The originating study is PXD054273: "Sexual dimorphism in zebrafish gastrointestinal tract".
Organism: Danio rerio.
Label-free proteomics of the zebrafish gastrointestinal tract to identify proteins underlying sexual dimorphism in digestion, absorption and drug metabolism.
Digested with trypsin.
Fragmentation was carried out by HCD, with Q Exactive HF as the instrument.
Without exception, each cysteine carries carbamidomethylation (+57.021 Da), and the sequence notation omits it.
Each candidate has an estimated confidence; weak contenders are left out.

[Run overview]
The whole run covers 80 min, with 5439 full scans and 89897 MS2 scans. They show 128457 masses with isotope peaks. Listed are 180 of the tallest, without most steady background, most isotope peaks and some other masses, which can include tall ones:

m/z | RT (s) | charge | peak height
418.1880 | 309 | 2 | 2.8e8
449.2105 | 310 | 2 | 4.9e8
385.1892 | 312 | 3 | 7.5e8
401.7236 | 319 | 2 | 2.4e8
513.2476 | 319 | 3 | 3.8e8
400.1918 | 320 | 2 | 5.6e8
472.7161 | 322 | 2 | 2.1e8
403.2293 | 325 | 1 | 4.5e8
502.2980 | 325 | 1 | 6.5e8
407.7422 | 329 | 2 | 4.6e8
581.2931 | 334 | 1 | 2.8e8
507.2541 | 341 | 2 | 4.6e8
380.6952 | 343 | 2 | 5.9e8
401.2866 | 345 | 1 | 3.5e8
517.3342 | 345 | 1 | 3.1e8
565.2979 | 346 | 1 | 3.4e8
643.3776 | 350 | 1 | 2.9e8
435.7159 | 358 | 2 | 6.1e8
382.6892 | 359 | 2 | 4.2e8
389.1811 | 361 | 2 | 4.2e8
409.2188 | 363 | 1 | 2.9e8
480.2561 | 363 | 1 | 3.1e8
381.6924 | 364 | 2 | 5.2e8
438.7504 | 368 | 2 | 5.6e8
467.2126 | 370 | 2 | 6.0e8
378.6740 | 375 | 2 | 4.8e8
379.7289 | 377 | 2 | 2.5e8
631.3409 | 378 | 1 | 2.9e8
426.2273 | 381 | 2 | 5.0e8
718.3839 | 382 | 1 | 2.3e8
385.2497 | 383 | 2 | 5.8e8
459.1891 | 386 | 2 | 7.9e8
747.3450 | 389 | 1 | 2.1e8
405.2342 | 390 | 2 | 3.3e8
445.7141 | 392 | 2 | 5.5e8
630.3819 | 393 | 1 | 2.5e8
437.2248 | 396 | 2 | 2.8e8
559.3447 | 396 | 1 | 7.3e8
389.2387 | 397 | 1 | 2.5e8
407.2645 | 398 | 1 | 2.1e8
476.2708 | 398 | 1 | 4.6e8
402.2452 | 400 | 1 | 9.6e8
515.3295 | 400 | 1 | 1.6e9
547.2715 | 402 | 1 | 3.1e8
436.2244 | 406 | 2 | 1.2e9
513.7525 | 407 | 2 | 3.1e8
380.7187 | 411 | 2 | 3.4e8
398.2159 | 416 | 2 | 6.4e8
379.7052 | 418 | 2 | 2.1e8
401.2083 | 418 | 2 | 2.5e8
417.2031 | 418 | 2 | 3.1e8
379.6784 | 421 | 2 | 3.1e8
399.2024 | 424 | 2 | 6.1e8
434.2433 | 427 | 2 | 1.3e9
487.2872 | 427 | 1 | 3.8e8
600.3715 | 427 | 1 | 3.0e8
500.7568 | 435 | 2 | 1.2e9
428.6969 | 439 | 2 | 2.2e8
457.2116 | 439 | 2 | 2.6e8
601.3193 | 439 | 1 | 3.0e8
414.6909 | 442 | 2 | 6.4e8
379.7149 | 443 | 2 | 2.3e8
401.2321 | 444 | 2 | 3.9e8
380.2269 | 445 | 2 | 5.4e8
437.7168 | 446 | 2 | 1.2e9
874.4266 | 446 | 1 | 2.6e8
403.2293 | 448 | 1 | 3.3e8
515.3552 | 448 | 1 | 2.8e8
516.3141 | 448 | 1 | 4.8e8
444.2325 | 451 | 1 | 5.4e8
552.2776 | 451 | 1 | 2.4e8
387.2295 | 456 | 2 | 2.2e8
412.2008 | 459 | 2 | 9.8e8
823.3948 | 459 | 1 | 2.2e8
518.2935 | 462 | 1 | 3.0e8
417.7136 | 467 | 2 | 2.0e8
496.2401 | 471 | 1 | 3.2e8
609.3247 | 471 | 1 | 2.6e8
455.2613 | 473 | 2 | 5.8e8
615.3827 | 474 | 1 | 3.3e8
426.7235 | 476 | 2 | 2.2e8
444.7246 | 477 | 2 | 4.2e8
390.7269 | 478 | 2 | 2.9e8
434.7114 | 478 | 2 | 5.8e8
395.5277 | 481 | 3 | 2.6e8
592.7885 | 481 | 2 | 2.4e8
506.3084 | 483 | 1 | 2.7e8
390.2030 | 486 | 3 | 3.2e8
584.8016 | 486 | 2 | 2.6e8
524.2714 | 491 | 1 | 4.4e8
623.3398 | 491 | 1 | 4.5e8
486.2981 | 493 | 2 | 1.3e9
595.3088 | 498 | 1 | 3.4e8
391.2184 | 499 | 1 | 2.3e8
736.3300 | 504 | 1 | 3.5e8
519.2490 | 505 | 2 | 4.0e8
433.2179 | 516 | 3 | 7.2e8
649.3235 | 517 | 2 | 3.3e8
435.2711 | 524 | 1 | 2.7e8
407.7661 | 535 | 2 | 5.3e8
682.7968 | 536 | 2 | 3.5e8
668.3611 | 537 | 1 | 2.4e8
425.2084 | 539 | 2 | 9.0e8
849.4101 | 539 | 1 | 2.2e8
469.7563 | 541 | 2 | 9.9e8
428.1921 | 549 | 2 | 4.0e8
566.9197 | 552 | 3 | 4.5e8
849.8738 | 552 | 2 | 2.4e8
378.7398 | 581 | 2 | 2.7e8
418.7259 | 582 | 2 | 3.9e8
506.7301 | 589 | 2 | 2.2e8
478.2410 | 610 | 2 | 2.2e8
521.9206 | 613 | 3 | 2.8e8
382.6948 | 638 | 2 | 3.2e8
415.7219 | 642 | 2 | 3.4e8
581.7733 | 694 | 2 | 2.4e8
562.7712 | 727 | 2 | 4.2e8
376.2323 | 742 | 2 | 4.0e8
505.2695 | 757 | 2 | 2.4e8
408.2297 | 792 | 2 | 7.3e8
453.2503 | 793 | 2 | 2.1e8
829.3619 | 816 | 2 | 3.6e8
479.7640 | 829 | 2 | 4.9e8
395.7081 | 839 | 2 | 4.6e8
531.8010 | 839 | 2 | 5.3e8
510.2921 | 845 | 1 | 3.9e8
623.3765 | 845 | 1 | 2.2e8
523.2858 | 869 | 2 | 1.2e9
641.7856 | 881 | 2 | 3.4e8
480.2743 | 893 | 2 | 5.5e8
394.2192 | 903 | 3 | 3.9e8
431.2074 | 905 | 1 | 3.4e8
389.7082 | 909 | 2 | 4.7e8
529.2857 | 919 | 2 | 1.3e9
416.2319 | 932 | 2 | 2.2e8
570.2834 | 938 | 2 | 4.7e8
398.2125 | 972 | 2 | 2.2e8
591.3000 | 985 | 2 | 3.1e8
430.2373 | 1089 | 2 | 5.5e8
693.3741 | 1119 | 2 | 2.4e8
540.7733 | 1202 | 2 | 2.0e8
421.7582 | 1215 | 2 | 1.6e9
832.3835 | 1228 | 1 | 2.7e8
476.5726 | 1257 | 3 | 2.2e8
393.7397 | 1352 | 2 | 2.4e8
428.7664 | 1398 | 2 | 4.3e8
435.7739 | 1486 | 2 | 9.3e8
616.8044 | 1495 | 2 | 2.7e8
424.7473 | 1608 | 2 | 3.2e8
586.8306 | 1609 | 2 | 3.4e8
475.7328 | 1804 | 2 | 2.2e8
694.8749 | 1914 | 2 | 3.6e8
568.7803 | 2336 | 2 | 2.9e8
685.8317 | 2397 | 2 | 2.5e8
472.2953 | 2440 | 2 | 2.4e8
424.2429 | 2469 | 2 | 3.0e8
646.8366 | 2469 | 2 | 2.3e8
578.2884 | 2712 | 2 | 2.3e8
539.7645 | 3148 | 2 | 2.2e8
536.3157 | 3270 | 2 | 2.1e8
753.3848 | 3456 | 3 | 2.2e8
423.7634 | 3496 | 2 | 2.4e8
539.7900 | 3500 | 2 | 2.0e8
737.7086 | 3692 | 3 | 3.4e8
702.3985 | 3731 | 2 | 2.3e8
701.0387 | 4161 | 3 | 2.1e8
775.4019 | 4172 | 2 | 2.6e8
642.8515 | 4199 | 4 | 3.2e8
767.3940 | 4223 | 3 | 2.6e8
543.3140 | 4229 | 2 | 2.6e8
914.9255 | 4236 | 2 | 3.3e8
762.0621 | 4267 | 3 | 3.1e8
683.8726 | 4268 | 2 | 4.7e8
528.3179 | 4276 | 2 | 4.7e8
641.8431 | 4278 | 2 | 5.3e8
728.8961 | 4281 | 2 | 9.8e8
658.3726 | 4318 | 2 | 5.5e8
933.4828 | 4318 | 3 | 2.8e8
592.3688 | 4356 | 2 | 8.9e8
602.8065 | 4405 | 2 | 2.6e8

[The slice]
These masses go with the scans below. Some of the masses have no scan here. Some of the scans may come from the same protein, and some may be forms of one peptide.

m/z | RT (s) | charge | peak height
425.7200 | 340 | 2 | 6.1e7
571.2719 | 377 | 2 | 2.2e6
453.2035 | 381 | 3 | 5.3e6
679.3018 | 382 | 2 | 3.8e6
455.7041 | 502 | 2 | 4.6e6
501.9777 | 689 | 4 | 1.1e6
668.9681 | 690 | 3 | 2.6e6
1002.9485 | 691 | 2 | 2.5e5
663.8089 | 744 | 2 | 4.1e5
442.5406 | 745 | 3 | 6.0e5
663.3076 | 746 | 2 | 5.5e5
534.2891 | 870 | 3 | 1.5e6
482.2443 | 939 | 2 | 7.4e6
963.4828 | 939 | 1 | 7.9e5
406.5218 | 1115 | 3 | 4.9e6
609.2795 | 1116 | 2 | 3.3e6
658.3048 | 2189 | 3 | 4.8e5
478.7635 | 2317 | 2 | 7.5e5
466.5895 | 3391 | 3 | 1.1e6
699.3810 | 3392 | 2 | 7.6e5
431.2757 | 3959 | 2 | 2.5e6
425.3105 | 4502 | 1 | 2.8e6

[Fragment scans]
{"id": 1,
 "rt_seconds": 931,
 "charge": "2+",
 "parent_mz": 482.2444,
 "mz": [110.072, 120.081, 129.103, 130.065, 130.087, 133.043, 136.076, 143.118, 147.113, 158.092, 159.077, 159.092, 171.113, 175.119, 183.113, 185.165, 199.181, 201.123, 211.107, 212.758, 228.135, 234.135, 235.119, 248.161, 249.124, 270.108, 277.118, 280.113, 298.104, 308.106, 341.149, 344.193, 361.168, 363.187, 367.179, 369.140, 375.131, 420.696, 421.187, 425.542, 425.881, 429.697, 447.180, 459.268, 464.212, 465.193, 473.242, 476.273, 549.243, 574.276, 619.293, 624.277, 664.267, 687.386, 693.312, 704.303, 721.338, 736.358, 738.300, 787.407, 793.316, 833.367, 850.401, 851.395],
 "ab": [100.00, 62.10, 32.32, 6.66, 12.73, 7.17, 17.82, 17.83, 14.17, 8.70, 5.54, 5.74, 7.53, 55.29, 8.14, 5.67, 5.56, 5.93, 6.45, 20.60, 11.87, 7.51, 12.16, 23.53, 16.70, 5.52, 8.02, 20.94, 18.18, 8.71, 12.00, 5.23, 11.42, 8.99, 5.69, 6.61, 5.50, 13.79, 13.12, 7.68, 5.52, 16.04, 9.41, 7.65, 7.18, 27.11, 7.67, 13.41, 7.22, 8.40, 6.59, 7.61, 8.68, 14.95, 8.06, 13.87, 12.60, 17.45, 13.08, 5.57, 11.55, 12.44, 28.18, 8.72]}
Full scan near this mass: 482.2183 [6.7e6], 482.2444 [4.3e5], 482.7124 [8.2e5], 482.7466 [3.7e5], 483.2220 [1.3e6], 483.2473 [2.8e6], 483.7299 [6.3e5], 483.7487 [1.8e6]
Fragment matches: y1 147.113, y2 248.161, y3 363.187, y4 476.273, y6 736.358, y7 850.401, b2 228.135, y1-H2O 129.103, y1-NH3 130.087, y7-NH3 833.367, b2-NH3 211.107, prec-H2O++ 473.242
Candidate: INEMLDTK
ID confidence: 0.99

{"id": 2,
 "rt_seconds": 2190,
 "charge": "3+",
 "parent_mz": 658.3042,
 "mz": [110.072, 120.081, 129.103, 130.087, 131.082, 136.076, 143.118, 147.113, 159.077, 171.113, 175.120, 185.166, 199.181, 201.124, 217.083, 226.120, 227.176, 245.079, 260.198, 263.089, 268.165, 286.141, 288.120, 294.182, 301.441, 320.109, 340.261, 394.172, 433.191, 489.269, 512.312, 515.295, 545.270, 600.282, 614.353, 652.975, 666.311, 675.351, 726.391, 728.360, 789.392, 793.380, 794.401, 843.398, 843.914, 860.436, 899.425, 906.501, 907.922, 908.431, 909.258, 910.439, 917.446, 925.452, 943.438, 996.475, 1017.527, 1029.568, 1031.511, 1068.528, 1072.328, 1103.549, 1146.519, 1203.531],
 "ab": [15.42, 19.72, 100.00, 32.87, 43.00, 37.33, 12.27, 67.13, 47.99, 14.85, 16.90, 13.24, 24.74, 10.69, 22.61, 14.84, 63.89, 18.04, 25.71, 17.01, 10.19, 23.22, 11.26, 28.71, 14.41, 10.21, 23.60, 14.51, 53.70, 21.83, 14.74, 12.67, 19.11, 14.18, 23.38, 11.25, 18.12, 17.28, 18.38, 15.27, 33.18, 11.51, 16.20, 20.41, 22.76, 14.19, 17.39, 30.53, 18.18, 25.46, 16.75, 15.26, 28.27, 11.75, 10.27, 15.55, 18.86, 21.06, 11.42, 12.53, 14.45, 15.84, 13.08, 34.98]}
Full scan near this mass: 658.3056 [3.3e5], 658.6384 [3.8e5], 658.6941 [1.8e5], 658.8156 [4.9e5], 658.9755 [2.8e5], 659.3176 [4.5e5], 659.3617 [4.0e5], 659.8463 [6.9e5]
Fragment matches: y1 147.113, y5 666.311, y6 794.401, y7 925.452, y8 996.475, y12++ 728.360, y14++ 843.398, y15++ 907.922, y16++ 943.438, b2 159.077, b3 288.120, y1-H2O 129.103, y1-NH3 130.087, y7-NH3 908.431, a2 131.082, Imm-F 120.081
Candidate: SAETEKEMAAMKENFEK
ID confidence: 0.99

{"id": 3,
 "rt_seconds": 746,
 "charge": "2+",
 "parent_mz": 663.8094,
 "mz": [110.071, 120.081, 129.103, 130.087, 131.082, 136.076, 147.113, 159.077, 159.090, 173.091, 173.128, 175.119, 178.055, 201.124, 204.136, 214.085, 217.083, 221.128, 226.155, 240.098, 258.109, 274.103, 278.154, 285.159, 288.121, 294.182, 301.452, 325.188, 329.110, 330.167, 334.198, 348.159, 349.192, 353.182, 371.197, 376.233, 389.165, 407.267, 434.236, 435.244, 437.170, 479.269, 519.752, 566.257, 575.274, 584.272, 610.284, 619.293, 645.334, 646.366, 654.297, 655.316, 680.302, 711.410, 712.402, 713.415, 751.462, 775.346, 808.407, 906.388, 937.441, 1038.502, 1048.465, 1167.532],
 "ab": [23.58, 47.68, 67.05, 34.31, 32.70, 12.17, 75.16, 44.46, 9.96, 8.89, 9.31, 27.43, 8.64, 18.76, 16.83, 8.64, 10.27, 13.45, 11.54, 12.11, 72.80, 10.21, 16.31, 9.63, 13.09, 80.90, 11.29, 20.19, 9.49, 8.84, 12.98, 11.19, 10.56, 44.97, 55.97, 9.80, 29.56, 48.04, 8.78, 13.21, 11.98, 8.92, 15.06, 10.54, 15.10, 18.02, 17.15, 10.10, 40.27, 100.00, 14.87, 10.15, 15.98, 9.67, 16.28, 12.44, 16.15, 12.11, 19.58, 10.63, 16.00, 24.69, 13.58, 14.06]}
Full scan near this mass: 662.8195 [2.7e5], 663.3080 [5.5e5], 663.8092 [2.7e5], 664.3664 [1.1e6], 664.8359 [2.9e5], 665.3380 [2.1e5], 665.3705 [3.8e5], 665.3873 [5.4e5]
Fragment matches: y1 147.113, y2 278.154, y3 349.192, y6 680.302, y7 808.407, y8 937.441, y9 1038.502, y9++ 519.752, y10 1167.532, y10++ 584.272, b2 159.077, b3 288.121, b4 389.165, b7 775.346, b8 906.388, b10 1048.465, y1-H2O 129.103, y1-NH3 130.087, y10-H2O++ 575.274, a2 131.082, prec-H2O++ 654.297
Candidate: SAETEKEMAAMK isolated at M+1
ID confidence: 0.99

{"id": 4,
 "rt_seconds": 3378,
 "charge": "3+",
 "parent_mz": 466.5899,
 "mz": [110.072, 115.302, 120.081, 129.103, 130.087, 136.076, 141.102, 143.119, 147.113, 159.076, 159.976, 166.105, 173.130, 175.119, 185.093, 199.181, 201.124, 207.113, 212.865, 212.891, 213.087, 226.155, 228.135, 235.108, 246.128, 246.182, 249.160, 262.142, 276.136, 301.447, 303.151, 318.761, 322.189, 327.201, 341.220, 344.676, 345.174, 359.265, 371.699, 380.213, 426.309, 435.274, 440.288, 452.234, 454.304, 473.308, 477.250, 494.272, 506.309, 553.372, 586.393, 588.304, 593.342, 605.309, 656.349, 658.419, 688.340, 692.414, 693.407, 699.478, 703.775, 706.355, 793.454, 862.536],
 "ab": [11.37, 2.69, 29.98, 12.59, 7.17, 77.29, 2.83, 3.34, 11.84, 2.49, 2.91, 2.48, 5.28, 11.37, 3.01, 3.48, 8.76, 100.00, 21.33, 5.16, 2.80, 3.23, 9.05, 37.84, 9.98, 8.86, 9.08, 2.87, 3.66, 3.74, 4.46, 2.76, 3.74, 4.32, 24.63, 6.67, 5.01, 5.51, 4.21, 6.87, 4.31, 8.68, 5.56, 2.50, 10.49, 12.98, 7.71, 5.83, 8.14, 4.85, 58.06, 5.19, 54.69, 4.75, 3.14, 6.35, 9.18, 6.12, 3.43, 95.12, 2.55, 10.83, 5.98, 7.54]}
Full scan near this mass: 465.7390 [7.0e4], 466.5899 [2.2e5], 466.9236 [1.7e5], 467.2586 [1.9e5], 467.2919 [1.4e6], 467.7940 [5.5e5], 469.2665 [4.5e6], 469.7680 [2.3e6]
Fragment matches: y1 175.119, y2 322.189, y3 435.274, y4 506.309, y5 593.342, y6 692.414, y7 793.454, b5 477.250, b6 605.309, b6++ 303.151, b7 706.355, b7-H2O 688.340, b7-H2O++ 344.676, Imm-F 120.081
Candidate: KGGSFQTVSALFR
ID confidence: 0.99
Another precursor seems to contribute: AYILNLVK (2+), giving y1 147.113, b2 235.108, y2 246.182, y3 359.265, y4 473.308, y5 586.393, y6 699.478

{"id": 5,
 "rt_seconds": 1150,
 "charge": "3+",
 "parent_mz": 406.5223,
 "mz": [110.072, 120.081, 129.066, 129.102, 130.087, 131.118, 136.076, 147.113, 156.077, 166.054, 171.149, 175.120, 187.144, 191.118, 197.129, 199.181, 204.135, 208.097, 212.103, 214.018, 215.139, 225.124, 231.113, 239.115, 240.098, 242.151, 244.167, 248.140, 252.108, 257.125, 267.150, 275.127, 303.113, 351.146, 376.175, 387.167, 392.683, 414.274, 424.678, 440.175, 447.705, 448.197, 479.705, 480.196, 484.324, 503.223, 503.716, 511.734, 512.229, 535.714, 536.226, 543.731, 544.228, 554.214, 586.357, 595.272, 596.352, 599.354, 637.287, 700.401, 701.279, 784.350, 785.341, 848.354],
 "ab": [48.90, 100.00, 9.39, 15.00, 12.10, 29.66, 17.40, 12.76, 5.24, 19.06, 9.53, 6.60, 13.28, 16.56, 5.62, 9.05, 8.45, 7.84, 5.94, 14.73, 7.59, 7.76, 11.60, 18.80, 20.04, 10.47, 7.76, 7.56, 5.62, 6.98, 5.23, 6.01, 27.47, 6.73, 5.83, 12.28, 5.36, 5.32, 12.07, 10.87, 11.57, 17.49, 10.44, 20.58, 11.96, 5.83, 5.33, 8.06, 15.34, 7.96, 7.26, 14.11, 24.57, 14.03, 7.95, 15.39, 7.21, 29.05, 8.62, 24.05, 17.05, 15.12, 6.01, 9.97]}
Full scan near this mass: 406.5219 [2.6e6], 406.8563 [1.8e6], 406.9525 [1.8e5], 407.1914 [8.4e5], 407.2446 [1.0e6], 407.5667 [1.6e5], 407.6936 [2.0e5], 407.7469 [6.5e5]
Fragment matches: y1 166.054, y2 303.113, y3 440.175, y4 554.214, y5 701.279, y5++ 351.146, y6 848.354, y6++ 424.678, b2 242.151, y2-CH4SO 239.115, y3-CH4SO 376.175, y5-CH4SO 637.287, y6-CH4SO 784.350, y6-CH4SO++ 392.683, y7-NH3++ 480.196, y8-NH3++ 544.228, b2-NH3 225.124, Imm-H 110.072, Imm-F 120.081
Candidate: LQQFFNHHM[+15.9949]
ID confidence: 0.99

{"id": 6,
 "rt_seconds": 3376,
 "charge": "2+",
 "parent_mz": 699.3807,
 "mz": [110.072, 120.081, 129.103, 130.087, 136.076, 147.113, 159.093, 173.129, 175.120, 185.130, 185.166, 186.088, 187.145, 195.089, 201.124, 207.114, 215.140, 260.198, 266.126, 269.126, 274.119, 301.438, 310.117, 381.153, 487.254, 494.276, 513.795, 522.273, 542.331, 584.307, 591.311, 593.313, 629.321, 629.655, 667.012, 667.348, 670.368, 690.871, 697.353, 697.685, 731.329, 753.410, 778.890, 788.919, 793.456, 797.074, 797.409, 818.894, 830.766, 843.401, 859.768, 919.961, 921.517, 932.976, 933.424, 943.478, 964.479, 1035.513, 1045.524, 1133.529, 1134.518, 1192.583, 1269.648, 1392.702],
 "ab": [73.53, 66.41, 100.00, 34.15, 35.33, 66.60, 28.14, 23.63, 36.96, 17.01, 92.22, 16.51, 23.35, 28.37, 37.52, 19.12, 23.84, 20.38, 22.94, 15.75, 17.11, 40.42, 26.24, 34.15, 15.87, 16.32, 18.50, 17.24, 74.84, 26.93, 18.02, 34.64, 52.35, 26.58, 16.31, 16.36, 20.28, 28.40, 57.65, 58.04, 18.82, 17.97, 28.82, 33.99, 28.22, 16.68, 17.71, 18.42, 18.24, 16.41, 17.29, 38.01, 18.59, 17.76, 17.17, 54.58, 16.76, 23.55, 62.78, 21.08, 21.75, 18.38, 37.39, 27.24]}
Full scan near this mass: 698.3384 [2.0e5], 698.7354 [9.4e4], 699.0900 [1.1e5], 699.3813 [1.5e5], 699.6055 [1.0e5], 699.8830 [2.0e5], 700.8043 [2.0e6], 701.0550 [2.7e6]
Fragment matches: y1 175.120, y7 793.456, y8 921.517, y12 1269.648, prec-NH3++ 690.871, Imm-F 120.081
Candidate: KGGSFQTVSALFR
ID confidence: 0.90

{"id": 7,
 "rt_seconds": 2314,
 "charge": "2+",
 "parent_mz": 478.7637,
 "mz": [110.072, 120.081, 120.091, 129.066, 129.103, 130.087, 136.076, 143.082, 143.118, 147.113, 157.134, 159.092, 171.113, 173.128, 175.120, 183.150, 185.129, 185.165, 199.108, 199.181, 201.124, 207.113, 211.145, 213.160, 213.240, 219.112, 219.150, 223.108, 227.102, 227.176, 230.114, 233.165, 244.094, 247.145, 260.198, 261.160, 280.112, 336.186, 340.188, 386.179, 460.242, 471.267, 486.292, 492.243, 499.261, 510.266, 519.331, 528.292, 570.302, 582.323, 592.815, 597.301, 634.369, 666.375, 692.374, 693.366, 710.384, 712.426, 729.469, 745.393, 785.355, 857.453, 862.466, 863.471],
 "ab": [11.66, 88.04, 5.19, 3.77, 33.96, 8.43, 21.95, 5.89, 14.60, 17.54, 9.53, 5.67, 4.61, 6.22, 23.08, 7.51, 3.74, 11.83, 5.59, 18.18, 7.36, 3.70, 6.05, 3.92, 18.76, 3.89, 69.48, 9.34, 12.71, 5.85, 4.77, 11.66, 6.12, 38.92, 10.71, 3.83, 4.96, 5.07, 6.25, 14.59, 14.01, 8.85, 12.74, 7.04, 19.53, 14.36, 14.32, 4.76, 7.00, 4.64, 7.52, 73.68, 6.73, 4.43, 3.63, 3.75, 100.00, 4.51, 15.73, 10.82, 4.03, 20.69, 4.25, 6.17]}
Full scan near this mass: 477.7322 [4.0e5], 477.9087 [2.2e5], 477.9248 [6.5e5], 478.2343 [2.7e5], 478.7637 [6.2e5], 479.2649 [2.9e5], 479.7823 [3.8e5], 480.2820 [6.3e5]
Fragment matches: y1 175.120, y4 510.266, y5 597.301, y6 710.384, y7 857.453, b2 247.145, y6-H2O 692.374, a2 219.150, internal IS-CO 173.128, internal IS 201.124, internal FI-CO 233.165, internal FI 261.160, Imm-F 120.081
Candidate: VFISSTFR
ID confidence: 0.99

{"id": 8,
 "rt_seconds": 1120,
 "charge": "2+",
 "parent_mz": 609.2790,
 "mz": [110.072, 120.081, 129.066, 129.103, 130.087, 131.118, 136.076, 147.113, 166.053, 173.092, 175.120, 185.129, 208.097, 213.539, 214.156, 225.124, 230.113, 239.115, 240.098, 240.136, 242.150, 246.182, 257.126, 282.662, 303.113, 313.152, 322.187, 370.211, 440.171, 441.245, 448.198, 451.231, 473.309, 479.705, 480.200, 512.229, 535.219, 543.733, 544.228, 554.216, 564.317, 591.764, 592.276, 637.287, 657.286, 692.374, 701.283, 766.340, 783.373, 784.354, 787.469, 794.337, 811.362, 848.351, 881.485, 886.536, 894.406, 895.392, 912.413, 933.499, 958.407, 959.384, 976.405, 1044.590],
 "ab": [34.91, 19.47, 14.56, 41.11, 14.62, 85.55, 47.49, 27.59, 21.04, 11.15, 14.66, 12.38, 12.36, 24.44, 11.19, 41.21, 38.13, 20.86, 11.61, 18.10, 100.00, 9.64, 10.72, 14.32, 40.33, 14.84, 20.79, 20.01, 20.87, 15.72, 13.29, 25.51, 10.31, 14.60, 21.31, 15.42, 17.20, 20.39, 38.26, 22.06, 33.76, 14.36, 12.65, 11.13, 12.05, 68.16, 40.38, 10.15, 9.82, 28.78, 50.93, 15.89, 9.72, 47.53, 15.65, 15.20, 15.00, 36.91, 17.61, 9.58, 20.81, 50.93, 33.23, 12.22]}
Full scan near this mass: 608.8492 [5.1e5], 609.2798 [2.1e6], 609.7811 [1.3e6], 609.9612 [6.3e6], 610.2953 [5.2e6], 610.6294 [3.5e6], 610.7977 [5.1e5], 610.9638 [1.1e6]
The same neutral mass as scan 5, in a different charge state and at about the same time. The peaks in common include scan 5's b2, y1, y2, y3, y4, y5 and y6.
Fragment matches: y1 166.053, y2 303.113, y3 440.171, y4 554.216, y5 701.283, y6 848.351, y7 976.405, b2 242.150, b3 370.211, y2-CH4SO 239.115, y5-CH4SO 637.287, y6-CH4SO 784.354, y7-CH4SO 912.413, y7-NH3 959.384, y7-NH3++ 480.200, y8-NH3++ 544.228, b2-NH3 225.124, a2 214.156, Imm-H 110.072, Imm-F 120.081
Candidate: LQQFFNHHM[+15.9949]
ID confidence: 0.99

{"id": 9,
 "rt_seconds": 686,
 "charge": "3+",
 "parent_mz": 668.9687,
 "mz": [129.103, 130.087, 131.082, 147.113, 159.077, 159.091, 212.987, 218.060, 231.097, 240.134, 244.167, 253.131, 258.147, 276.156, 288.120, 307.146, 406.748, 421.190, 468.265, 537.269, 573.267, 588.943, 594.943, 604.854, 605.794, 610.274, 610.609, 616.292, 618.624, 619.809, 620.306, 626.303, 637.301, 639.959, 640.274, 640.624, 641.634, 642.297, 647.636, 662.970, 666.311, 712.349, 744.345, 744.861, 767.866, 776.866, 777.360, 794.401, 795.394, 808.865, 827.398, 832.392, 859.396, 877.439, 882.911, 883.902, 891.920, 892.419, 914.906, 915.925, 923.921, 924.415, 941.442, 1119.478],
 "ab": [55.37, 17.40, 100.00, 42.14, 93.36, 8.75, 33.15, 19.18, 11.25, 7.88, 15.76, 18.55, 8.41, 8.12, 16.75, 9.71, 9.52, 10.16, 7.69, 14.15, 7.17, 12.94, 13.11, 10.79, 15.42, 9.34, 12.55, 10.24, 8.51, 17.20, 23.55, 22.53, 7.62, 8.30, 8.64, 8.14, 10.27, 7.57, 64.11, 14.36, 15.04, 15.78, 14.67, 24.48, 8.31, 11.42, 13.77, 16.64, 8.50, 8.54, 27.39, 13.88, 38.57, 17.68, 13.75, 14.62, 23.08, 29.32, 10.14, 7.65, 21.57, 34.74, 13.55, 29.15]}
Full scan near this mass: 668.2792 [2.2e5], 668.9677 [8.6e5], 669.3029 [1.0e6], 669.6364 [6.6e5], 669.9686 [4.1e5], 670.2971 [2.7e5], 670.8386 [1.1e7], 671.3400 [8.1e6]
Compared with scan 2, this peptide measures about 31.99 Da heavier. The peaks in common include that scan's b2, b3, y1, y5 and y6. Moved by the same mass, divided by the ion's charge: that scan's y12++ to 744.345, y14++ to 859.396, y15++ to 923.921.
Fragment matches: y1 147.113, y2 276.156, y4 537.269, y5 666.311, y6 794.401, y7 941.442, y12++ 744.345, y13++ 808.865, y14++ 859.396, y14+++ 573.267, y15++ 923.921, y16+++ 639.959, b2 159.077, b3 288.120, y1-H2O 129.103, y1-NH3 130.087, y2-H2O 258.147, y7-CH4SO 877.439, y7-NH3 924.415, y12-CH4SO++ 712.349, y13-CH4SO++ 776.866, y14-CH4SO++ 827.398, y15-CH4SO++ 891.920, y15-H2O++ 914.906, a2 131.082, prec-CH4SO+++ 647.636, prec-H2O+++ 662.970, y15-CH4SO++ iso1 892.419
Candidate: SAETEKEM[+15.9949]AAM[+15.9949]KENFEK
ID confidence: 0.99

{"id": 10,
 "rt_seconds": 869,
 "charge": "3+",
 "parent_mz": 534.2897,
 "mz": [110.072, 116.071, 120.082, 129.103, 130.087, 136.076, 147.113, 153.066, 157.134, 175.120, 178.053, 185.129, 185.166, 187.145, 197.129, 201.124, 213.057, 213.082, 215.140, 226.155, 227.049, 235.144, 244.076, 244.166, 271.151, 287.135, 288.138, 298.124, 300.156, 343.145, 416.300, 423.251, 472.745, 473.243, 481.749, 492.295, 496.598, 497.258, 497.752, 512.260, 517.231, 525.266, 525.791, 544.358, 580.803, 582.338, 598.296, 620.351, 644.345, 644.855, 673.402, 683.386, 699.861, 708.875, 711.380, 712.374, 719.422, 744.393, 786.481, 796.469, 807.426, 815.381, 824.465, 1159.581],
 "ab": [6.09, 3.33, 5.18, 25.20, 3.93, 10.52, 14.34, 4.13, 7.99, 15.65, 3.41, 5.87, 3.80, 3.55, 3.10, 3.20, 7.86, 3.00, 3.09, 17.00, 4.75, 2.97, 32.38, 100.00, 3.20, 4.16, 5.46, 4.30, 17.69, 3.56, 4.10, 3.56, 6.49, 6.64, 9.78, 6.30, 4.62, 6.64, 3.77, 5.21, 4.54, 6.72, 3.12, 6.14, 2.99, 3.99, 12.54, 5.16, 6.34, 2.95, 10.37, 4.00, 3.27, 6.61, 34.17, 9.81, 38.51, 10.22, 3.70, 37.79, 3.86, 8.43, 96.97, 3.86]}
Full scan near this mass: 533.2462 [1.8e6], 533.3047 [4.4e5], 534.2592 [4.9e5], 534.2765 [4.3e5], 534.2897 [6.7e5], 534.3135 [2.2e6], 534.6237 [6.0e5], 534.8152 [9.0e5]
Fragment matches: y1 175.120, y3 416.300, y4 544.358, y5 673.402, y6 786.481, y10++ 644.345, y11++ 708.875, y12++ 744.393, y12+++ 496.598, b2 185.129, b7 815.381, y11-H2O++ 699.861, a2 157.134
Candidate: LAEKDEEIEQIKR
ID confidence: 0.90

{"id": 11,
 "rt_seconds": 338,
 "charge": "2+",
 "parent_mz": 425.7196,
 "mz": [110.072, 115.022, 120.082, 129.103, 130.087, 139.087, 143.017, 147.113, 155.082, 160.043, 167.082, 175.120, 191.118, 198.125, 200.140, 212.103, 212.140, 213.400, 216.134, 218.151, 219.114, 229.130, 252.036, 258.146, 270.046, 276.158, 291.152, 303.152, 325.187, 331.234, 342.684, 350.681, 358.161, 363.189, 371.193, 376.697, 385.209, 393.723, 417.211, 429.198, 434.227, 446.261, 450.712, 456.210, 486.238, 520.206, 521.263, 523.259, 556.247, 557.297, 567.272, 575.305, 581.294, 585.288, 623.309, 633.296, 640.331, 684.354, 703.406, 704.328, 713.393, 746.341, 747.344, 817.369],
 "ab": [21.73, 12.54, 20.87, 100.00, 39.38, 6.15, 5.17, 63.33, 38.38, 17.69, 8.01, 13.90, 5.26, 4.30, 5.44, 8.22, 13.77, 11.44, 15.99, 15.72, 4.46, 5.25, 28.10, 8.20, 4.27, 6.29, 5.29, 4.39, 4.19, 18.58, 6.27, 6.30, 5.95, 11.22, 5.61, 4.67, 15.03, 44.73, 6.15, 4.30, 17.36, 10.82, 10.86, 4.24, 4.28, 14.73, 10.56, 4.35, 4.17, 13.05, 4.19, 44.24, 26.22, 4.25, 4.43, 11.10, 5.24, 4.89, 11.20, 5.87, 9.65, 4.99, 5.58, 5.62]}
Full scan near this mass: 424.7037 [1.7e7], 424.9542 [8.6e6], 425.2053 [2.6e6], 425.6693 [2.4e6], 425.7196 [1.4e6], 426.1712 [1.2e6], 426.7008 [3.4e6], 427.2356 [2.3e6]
Fragment matches: y1 147.113, y2 218.151, y3 331.234, y4 446.261, y5 575.305, y6 703.406, b4 520.206, b5 633.296, b6 704.328, y1-H2O 129.103, y1-NH3 130.087, y2-H2O 200.140, y5-H2O 557.297, b2-CH4SO 212.140, b4-CH4SO 456.210, b6-CH4SO 640.331, prec-CH4SO++ 393.723, prec-NH3++ 417.211, internal EDL 358.161, internal EDLA 429.198
Candidate: M[+15.9949]KEDLAK
ID confidence: 0.99

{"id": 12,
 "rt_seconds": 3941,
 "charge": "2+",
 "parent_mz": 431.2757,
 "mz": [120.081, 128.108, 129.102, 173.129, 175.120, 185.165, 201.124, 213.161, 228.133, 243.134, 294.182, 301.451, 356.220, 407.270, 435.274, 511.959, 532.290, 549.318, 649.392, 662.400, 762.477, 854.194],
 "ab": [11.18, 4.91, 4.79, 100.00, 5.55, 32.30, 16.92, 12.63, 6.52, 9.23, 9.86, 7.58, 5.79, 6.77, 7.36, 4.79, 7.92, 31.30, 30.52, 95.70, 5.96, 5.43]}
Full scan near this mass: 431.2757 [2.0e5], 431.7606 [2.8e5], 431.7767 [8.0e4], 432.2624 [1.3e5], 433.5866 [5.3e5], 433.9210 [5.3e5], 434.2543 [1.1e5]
Fragment matches: y2 294.182, y3 407.270, y5 649.392, y6 762.477, b2 213.161, y1-H2O 129.102, a2 185.165, internal ILE 356.220, Imm-F 120.081
Candidate: VILELFK
ID confidence: 0.98

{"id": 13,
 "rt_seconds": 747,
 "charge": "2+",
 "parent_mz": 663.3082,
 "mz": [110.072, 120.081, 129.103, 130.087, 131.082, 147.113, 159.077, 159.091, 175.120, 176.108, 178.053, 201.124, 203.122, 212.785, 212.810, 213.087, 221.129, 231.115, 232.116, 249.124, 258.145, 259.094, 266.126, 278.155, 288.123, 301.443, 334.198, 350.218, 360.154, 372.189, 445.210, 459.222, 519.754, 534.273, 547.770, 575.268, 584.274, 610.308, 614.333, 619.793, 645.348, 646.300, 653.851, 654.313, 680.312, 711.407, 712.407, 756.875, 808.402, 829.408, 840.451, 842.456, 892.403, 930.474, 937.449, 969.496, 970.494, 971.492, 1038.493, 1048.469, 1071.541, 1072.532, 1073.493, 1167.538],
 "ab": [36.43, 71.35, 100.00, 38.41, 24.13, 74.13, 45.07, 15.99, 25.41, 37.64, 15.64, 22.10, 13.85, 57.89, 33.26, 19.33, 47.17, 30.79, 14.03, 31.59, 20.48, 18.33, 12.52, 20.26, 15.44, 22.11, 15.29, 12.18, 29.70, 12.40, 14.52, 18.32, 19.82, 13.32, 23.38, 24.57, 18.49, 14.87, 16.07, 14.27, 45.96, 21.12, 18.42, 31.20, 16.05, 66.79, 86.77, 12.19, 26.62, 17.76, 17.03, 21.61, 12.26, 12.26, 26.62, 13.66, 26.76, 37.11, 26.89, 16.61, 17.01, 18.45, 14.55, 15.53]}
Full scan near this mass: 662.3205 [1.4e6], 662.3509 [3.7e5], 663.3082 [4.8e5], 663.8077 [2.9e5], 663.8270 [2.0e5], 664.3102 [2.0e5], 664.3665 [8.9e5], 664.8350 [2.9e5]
Relative to scan 2, the neutral mass is about 647.29 Da lighter. The peaks in common include that scan's b2, b3 and y1. Shifted by that mass, divided by the ion's charge: scan 2's y7 to 278.155 (y2 here), y14++ to 519.754 (y9++ here), y15++ to 584.274 (y10++ here), y16++ to 619.793 (y11++ here).
Fragment matches: y1 147.113, y2 278.155, y6 680.312, y7 808.402, y8 937.449, y9 1038.493, y9++ 519.754, y10 1167.538, y10++ 584.274, y11++ 619.793, b2 159.077, b3 288.123, b6 646.300, b10 1048.469, y1-H2O 129.103, y1-NH3 130.087, y10-H2O++ 575.268, a2 131.082, prec-H2O++ 654.313
Candidate: SAETEKEMAAMK
ID confidence: 0.99

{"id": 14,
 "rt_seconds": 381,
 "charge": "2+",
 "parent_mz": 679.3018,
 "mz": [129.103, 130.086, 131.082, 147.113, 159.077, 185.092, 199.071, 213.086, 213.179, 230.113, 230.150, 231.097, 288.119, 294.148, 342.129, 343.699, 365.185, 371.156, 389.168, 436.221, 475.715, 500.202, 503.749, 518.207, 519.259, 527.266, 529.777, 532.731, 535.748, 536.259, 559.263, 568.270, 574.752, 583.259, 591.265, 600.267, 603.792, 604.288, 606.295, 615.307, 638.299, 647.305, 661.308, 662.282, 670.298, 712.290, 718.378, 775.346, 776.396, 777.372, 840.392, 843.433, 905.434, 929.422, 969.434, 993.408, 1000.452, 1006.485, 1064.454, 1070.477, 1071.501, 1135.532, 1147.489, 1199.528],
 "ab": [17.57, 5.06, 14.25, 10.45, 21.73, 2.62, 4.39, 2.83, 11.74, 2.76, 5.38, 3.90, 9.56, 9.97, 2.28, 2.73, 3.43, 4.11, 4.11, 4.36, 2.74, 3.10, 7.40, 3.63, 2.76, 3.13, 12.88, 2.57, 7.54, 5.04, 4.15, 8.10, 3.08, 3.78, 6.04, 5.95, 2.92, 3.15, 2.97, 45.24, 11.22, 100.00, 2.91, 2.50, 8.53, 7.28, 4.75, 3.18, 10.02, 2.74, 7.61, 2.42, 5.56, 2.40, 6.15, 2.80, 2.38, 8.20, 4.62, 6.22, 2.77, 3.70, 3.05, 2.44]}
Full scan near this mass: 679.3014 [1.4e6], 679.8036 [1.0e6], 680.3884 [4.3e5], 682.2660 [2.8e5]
Against scan 13, this peptide measures about 31.99 Da heavier. Recurring here: that scan's b2, b3 and y1. Moved by the same mass, divided by the ion's charge: scan 13's y6 to 712.290, y7 to 840.392, y8 to 969.434, y9 to 1070.477, y9++ to 535.748.
Fragment matches: y1 147.113, y2 294.148, y3 365.185, y4 436.221, y5 583.259, y6 712.290, y7 840.392, y8 969.434, y9 1070.477, y9++ 535.748, y10 1199.528, y10++ 600.267, b2 159.077, b3 288.119, b4 389.168, b5 518.207, b7 775.346, b9 993.408, b10 1064.454, b10++ 532.731, y1-H2O 129.103, y1-NH3 130.086, y2-CH4SO 230.150, y5-CH4SO 519.259, y7-CH4SO 776.396, y8-CH4SO 905.434, y9-CH4SO 1006.485, y9-CH4SO++ 503.749, y10-CH4SO 1135.532, y10-CH4SO++ 568.270, y10-H2O++ 591.265, b4-H2O 371.156, b5-H2O 500.202, b9-CH4SO 929.422, b10-CH4SO 1000.452, b11-CH4SO 1147.489, a2 131.082, prec-CH4SO++ 647.305, prec-H2O++ 670.298
Candidate: SAETEKEM[+15.9949]AAM[+15.9949]K
ID confidence: 0.99

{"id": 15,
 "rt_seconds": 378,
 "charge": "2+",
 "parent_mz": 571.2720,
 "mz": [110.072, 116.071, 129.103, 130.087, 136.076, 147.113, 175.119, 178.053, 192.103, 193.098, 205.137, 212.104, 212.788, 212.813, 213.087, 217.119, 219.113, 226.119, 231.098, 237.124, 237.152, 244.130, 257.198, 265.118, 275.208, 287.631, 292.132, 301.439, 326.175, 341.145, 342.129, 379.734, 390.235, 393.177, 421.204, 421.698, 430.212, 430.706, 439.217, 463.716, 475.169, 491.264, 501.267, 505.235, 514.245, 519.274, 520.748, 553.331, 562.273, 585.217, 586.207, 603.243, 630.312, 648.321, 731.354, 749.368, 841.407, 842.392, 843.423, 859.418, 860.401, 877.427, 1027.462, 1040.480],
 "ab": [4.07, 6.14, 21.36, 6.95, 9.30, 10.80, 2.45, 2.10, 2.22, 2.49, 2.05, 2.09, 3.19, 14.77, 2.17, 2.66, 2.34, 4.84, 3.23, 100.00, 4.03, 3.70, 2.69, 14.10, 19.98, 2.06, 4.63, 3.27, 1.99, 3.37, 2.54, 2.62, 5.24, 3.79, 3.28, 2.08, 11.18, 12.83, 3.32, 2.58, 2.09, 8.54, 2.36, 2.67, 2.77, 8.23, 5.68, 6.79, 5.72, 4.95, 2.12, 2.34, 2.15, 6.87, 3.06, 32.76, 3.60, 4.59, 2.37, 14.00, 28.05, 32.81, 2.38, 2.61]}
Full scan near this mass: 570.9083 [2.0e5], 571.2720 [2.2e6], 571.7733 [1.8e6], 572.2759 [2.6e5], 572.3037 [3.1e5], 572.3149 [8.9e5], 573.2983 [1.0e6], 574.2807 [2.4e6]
Fragment matches: y1 147.113, y2 275.208, y3 390.235, y4 519.274, y5 648.321, y6 749.368, y7 877.427, y7++ 439.217, y8++ 520.748, b2 265.118, b3 393.177, y1-H2O 129.103, y1-NH3 130.087, y2-H2O 257.198, y4-H2O 501.267, y5-H2O 630.312, y6-H2O 731.354, y7-H2O 859.418, y7-NH3 860.401, y7-H2O++ 430.212, y7-NH3++ 430.706, a2 237.124, prec-H2O++ 562.273, internal TE-H2O 213.087, internal TE 231.098, internal DK 244.130, internal YQ 292.132, internal TEED 475.169, Imm-Y 136.076
Candidate: TYQTEEDKK
ID confidence: 0.99

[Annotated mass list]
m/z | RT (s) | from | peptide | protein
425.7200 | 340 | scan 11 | M[+15.9949]KEDLAK | myhb
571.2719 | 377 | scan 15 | TYQTEEDKK | myhb
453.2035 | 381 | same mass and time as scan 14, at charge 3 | SAETEKEM[+15.9949]AAM[+15.9949]K | myhb
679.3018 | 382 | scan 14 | SAETEKEM[+15.9949]AAM[+15.9949]K | myhb
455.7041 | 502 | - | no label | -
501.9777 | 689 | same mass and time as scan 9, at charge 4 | SAETEKEM[+15.9949]AAM[+15.9949]KENFEK | myhb
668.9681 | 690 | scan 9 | SAETEKEM[+15.9949]AAM[+15.9949]KENFEK | myhb
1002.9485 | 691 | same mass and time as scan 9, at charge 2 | SAETEKEM[+15.9949]AAM[+15.9949]KENFEK | myhb
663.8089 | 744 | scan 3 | SAETEKEMAAMK isolated at M+1 | myhb
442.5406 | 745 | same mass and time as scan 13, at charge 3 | SAETEKEMAAMK | myhb
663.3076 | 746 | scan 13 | SAETEKEMAAMK | myhb
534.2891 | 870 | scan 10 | LAEKDEEIEQIKR | myhb
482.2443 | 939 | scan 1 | INEMLDTK | myhb
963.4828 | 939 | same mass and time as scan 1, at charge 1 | INEMLDTK | myhb
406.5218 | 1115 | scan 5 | LQQFFNHHM[+15.9949] | myhb
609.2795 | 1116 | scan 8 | LQQFFNHHM[+15.9949] | myhb
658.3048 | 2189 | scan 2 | SAETEKEMAAMKENFEK | myhb
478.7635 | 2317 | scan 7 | VFISSTFR | tep1
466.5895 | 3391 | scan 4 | KGGSFQTVSALFR | myhb
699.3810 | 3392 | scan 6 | KGGSFQTVSALFR | myhb
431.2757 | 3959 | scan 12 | VILELFK | tep1
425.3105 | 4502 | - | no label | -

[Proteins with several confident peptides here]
- Scans 1, 2, 3, 4, 5, 6, 8, 9, 10, 11, 13, 14 and 15: 8 peptides of Myosin heavy chain, fast skeletal muscle (myhb, F1QVX3). These scans cover residues 445-452, 487-495, 642-654, 844-867, 1578-1590 and 1853-1861 of its 1937 residues.
- Scans 7 and 12: 2 peptides of Telomerase protein component 1 (tep1, A0A8M3AXG0). These scans cover residues 561-567 and 904-911 of its 2677 residues.